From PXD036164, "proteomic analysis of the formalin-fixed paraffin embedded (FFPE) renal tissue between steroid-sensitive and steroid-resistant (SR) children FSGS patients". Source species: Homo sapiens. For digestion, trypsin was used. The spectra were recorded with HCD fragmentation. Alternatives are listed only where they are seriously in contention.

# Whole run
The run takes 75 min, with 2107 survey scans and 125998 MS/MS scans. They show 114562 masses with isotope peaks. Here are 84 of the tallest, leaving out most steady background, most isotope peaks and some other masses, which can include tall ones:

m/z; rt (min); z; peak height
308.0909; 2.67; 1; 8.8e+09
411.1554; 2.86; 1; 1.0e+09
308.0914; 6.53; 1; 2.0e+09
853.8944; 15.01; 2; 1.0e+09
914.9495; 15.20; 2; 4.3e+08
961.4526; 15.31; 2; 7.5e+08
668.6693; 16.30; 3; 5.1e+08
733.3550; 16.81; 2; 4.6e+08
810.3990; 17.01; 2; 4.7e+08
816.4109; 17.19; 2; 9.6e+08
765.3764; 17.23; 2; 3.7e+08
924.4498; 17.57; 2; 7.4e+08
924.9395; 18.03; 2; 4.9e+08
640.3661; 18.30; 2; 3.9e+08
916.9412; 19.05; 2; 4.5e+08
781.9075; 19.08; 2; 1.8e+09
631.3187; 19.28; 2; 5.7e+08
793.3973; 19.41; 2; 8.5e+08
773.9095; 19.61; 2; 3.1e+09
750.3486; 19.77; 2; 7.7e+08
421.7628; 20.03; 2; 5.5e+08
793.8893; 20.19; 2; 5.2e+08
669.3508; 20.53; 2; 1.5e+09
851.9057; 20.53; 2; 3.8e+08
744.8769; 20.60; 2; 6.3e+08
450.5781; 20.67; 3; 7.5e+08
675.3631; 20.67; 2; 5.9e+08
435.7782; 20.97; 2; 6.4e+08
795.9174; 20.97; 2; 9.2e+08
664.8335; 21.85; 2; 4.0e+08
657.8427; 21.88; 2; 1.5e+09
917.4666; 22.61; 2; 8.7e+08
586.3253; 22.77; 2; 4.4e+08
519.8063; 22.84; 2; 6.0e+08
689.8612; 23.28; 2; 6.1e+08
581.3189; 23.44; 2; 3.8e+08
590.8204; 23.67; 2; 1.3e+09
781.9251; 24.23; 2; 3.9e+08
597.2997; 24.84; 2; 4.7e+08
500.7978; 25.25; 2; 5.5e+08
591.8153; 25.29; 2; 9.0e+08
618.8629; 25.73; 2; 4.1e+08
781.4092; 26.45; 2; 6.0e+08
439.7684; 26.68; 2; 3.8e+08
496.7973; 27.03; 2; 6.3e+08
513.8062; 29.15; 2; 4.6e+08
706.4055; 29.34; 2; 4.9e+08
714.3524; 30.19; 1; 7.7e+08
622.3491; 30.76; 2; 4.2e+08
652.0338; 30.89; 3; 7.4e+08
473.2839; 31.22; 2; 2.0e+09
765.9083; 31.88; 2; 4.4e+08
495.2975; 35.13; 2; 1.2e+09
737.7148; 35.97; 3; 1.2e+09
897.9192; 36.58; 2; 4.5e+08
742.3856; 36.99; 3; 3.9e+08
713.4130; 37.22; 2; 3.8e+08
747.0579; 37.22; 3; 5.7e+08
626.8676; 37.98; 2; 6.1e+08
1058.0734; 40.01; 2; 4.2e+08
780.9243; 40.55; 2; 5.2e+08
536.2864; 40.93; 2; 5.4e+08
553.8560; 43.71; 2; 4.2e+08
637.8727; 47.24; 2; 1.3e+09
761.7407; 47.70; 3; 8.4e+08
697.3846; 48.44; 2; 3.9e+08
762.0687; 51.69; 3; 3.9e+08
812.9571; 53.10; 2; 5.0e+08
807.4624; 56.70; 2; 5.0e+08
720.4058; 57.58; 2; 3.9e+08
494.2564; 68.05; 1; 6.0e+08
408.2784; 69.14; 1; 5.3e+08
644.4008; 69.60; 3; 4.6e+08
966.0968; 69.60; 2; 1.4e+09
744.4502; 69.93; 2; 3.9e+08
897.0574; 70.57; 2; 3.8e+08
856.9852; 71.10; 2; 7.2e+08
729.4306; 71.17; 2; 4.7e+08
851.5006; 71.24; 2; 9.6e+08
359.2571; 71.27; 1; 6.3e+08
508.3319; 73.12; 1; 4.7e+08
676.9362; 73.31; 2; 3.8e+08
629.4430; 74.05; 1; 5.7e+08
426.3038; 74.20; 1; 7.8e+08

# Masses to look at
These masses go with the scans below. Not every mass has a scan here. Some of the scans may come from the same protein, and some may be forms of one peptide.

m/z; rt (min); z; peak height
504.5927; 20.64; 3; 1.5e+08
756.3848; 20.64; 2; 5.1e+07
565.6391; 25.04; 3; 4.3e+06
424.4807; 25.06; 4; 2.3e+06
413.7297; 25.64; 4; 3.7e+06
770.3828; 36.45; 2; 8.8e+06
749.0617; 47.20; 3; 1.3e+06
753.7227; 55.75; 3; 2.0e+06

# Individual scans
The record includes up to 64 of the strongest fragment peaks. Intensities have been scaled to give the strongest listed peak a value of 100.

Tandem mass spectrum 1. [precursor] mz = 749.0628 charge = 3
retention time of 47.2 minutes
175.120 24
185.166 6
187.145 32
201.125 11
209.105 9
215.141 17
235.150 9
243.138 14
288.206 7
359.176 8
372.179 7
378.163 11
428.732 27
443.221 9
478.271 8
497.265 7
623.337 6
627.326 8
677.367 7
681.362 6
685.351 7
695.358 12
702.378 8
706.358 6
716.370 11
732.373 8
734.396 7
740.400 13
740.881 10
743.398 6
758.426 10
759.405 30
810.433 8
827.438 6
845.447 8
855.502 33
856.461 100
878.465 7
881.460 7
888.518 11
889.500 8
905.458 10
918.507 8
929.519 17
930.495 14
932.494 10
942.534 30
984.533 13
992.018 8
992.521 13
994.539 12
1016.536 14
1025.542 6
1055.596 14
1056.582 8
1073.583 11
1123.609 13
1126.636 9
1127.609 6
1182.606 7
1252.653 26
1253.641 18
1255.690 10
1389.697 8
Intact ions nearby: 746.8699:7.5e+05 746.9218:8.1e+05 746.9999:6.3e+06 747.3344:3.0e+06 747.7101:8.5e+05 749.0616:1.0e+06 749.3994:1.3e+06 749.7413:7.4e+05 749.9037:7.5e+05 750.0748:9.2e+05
Peaks accounted for: y1 at 175.120, y2 at 288.206, y6 at 702.378, y7 at 759.405, y8 at 856.461, y8^2 at 428.732, y9^2 at 497.265, y14^2 at 827.438, y16^3 at 623.337, y17^2 at 992.018, b3 at 378.163, b6 at 734.396, b9 at 1123.609, b10 at 1252.653, b11 at 1389.697, b11^2 at 695.358, y6-NH3 at 685.351, a2 at 235.150, int LEE at 372.179, y17^2 M+1 at 992.521
Leading candidate: VYDLTK[Methyl]FLEEHPGGEEVLR
Est. probability: 60%
Not ruled out: VYDLTKFLE[Methyl]EHPGGEEVLR (confidence 25%)
From: Cytochrome b5 (CYB5A, P00167)

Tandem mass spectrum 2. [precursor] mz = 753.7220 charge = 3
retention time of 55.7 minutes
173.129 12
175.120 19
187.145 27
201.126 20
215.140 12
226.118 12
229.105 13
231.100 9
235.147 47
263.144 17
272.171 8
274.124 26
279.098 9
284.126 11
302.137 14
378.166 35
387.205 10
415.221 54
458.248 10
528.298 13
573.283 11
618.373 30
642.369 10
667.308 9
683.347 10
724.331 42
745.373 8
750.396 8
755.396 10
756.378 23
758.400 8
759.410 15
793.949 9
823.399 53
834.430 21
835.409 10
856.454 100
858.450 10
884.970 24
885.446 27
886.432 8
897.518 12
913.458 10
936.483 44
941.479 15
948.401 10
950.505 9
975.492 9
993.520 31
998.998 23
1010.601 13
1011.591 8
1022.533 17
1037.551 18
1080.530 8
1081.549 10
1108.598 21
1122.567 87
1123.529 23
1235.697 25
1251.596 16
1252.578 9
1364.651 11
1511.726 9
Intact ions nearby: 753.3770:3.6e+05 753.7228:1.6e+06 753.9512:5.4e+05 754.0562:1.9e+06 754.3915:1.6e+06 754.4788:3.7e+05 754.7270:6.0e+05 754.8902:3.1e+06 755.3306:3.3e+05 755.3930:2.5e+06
Peaks accounted for: y1 at 175.120, y7 at 759.410, y8 at 856.454, y9 at 993.520, y10 at 1122.567, y11 at 1251.596, y13 at 1511.726, y13^2 at 756.378, y14^2 at 834.430, y16^2 at 941.479, y17^2 at 998.998, y18^2 at 1080.530, b2 at 263.144, b3 at 378.166, y9-H2O at 975.492, a2 at 235.147
Leading candidate: VYDLTK[Formyl]FLEEHPGGEEVLR
Est. probability: 90%
From: Cytochrome b5 (CYB5A, P00167)

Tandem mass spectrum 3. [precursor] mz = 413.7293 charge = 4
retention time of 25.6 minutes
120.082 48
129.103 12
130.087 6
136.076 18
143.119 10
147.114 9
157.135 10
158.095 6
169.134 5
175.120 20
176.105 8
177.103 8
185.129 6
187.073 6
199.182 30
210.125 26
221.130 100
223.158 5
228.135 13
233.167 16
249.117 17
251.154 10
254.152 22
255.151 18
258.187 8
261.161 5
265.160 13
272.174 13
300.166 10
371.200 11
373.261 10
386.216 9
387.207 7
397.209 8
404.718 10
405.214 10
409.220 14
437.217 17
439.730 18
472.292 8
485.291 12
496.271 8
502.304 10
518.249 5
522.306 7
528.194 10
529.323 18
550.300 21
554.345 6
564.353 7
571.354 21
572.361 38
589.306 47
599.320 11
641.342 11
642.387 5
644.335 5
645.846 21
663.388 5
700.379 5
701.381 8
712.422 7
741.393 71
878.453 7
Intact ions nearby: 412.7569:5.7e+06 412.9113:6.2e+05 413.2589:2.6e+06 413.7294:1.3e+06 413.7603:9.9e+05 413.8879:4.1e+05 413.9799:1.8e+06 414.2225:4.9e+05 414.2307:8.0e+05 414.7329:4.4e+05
Peaks accounted for: y1 at 147.114, y4^2 at 265.160, y5 at 644.335, y6 at 741.393, y6^2 at 371.200, y7 at 878.453, y7^2 at 439.730, y8^2 at 496.271, y10^2 at 589.306, y11^2 at 645.846, y1-H2O at 129.103, y1-NH3 at 130.087, a2 at 221.130, p-H2O^4 at 409.220, int GELH at 437.217, immonium F at 120.082
Leading candidate: TFIIGELHPDD[Methyl]RPK
Est. probability: 55%
Not ruled out: TFIIGELHPDDR[Methyl]PK (confidence 20%); TFIIGELHPDDRPK[Methyl] (confidence 10%); TFIIGELHPD[Methyl]DRPK (confidence 5%)
From: Cytochrome b5 (CYB5A, P00167)

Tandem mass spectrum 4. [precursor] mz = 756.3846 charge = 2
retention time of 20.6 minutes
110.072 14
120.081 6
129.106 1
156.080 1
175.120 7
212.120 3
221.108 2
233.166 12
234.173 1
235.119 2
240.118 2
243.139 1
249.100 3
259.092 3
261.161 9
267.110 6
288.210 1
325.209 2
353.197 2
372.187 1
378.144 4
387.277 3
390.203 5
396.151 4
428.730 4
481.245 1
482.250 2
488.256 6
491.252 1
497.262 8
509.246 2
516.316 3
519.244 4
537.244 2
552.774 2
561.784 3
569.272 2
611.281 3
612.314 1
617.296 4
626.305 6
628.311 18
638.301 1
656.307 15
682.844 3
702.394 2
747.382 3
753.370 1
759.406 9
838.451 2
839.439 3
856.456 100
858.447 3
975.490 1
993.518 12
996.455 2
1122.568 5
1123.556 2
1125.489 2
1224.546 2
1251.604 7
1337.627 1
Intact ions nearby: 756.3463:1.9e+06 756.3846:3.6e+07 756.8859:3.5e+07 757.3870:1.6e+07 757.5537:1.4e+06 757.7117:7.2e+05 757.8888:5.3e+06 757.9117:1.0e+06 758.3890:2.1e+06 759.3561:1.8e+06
Against scan 2, this peptide measures about 747.39 Da lighter. Recurring here: that scan's y1, y7, y8, y9, y10 and y11.
Peaks accounted for: y1 at 175.120, y2 at 288.210, y3 at 387.277, y4 at 516.316, y7 at 759.406, y8 at 856.456, y8^2 at 428.730, y9 at 993.518, y9^2 at 497.262, y10 at 1122.568, y10^2 at 561.784, y11 at 1251.604, y11^2 at 626.305, y12^2 at 682.844, b2 at 261.161, b3 at 390.203, b4 at 519.244, b5 at 656.307, b6 at 753.370, b9 at 996.455, b10 at 1125.489, b11 at 1224.546, b12 at 1337.627, y8-H2O at 838.451, y8-NH3 at 839.439, y9-H2O^2 at 488.256, y10-H2O^2 at 552.774, y11-H2O^2 at 617.296, b3-H2O at 372.187, b5-H2O at 638.301, a2 at 233.166, a4 at 491.252, a5 at 628.311, p-H2O^2 at 747.382, int HP at 235.119, int EH-H2O at 249.100, int EE at 259.092, int EH at 267.110, int EEH-H2O at 378.144, int EEH at 396.151, immonium H at 110.072, immonium F at 120.081
Leading candidate: FLEEHPGGEEVLR
Est. probability: 99%
From: Cytochrome b5 (CYB5A, P00167)

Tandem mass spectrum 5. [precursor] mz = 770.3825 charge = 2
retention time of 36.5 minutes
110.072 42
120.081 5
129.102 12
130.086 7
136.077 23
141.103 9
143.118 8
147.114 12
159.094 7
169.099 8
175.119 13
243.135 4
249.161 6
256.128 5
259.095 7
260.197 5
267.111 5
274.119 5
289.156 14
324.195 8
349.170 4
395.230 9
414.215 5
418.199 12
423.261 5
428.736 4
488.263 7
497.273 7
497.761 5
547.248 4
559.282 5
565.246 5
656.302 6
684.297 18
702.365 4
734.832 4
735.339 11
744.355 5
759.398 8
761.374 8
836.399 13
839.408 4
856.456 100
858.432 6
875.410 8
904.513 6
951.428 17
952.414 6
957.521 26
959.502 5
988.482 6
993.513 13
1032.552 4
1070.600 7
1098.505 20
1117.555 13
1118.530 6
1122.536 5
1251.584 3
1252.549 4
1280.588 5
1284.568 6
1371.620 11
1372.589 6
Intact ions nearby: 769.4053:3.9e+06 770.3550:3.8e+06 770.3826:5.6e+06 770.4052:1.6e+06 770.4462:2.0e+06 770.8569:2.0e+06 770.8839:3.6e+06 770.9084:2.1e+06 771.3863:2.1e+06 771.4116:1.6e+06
Relative to scan 4, this peptide measures about 28.00 Da heavier. Recurring here: that scan's y1, y7, y8, y8^2, y9 and y11. Moved by the same mass: that scan's b2 to 289.156, b3 to 418.199, b4 to 547.248, b5 to 684.297, b11 to 1252.549.
Peaks accounted for: y1 at 175.119, y6 at 702.365, y7 at 759.398, y8 at 856.456, y8^2 at 428.736, y9 at 993.513, y10 at 1122.536, y11 at 1251.584, b2 at 289.156, b3 at 418.199, b4 at 547.248, b5 at 684.297, b11 at 1252.549, y9-H2O^2 at 488.263, a5 at 656.302, p-H2O^2 at 761.374, int LE at 243.135, int EE at 259.095, int EH at 267.111, immonium H at 110.072, immonium F at 120.081
Leading candidate: [Formyl]-FLEEHPGGEEVLR
Est. probability: 75%
From: Cytochrome b5 (CYB5A, P00167), if the peptide is right

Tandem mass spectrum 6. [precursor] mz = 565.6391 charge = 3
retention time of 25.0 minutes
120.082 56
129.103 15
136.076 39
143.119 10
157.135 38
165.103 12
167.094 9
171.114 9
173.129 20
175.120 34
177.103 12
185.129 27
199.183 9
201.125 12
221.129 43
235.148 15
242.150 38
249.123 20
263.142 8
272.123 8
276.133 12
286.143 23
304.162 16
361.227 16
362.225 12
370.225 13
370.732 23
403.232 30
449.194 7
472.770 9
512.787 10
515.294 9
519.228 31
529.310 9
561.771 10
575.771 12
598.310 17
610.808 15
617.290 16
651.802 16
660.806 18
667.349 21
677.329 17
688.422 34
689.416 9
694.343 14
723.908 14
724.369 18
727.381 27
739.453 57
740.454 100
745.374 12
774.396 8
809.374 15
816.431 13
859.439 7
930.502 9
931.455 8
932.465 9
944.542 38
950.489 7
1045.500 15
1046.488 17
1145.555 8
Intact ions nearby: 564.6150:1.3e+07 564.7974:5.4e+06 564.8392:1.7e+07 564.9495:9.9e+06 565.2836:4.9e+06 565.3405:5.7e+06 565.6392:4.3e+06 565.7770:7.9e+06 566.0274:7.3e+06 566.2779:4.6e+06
Peaks accounted for: y4 at 515.294, y6 at 727.381, y10^2 at 610.808, y11^2 at 667.349, b2 at 249.123, y1-H2O at 129.103, y9-H2O at 1145.555, a2 at 221.129, immonium F at 120.082
Leading candidate: TFIIGELH[Carbamidomethyl]PDDRPK
Est. probability: 35%
From: Cytochrome b5 (CYB5A, P00167), if the peptide is right

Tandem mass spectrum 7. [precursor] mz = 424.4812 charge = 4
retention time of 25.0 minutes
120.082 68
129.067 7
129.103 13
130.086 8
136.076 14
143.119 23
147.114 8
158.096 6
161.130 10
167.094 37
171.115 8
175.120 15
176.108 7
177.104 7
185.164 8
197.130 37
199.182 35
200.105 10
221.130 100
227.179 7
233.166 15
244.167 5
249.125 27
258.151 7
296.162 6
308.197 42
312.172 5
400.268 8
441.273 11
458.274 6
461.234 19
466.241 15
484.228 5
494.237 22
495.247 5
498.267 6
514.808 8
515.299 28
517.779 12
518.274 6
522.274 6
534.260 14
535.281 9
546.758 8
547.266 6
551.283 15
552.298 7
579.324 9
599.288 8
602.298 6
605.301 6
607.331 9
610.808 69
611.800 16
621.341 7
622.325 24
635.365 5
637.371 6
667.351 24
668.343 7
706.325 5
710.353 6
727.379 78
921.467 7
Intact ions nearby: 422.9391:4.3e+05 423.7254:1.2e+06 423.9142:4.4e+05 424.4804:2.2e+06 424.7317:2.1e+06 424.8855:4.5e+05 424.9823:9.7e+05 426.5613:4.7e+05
Peaks accounted for: y1 at 147.114, y2 at 244.167, y3 at 400.268, y4 at 515.299, y4^2 at 258.151, y6 at 727.379, y7 at 921.467, y7^2 at 461.234, y8^2 at 517.779, y10^2 at 610.808, y11^2 at 667.351, b2 at 249.125, y1-H2O at 129.103, y1-NH3 at 130.086, y4-NH3 at 498.267, y6-NH3 at 710.353, y10-NH3^2 at 602.298, a2 at 221.130, int IG-CO at 143.119, int IG at 171.115, int II-CO at 199.182, int II at 227.179, int GELH[Carbamidomethyl] at 494.237, immonium F at 120.082
Leading candidate: TFIIGELH[Carbamidomethyl]PDDRPK
Est. probability: 90%
From: Cytochrome b5 (CYB5A, P00167)

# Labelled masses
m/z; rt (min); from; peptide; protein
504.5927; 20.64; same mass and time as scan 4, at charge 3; FLEEHPGGEEVLR; CYB5A
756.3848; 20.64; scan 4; FLEEHPGGEEVLR; CYB5A
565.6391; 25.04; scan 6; TFIIGELH[Carbamidomethyl]PDDRPK (only a guess); CYB5A, if the peptide is right
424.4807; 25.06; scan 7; TFIIGELH[Carbamidomethyl]PDDRPK; CYB5A
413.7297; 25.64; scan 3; TFIIGELHPDD[Methyl]RPK (site uncertain); CYB5A
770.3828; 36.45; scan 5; [Formyl]-FLEEHPGGEEVLR (uncertain); CYB5A, if the peptide is right
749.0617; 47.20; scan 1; VYDLTK[Methyl]FLEEHPGGEEVLR (site uncertain); CYB5A
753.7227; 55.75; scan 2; VYDLTK[Formyl]FLEEHPGGEEVLR; CYB5A

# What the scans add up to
- Scans 1, 2, 3, 4 and 7: 3 peptides of Cytochrome b5 (CYB5A, P00167). These scans cover residues 34-52 and 78-91 of its 134 residues. Scans 5 and 6 may belong here too.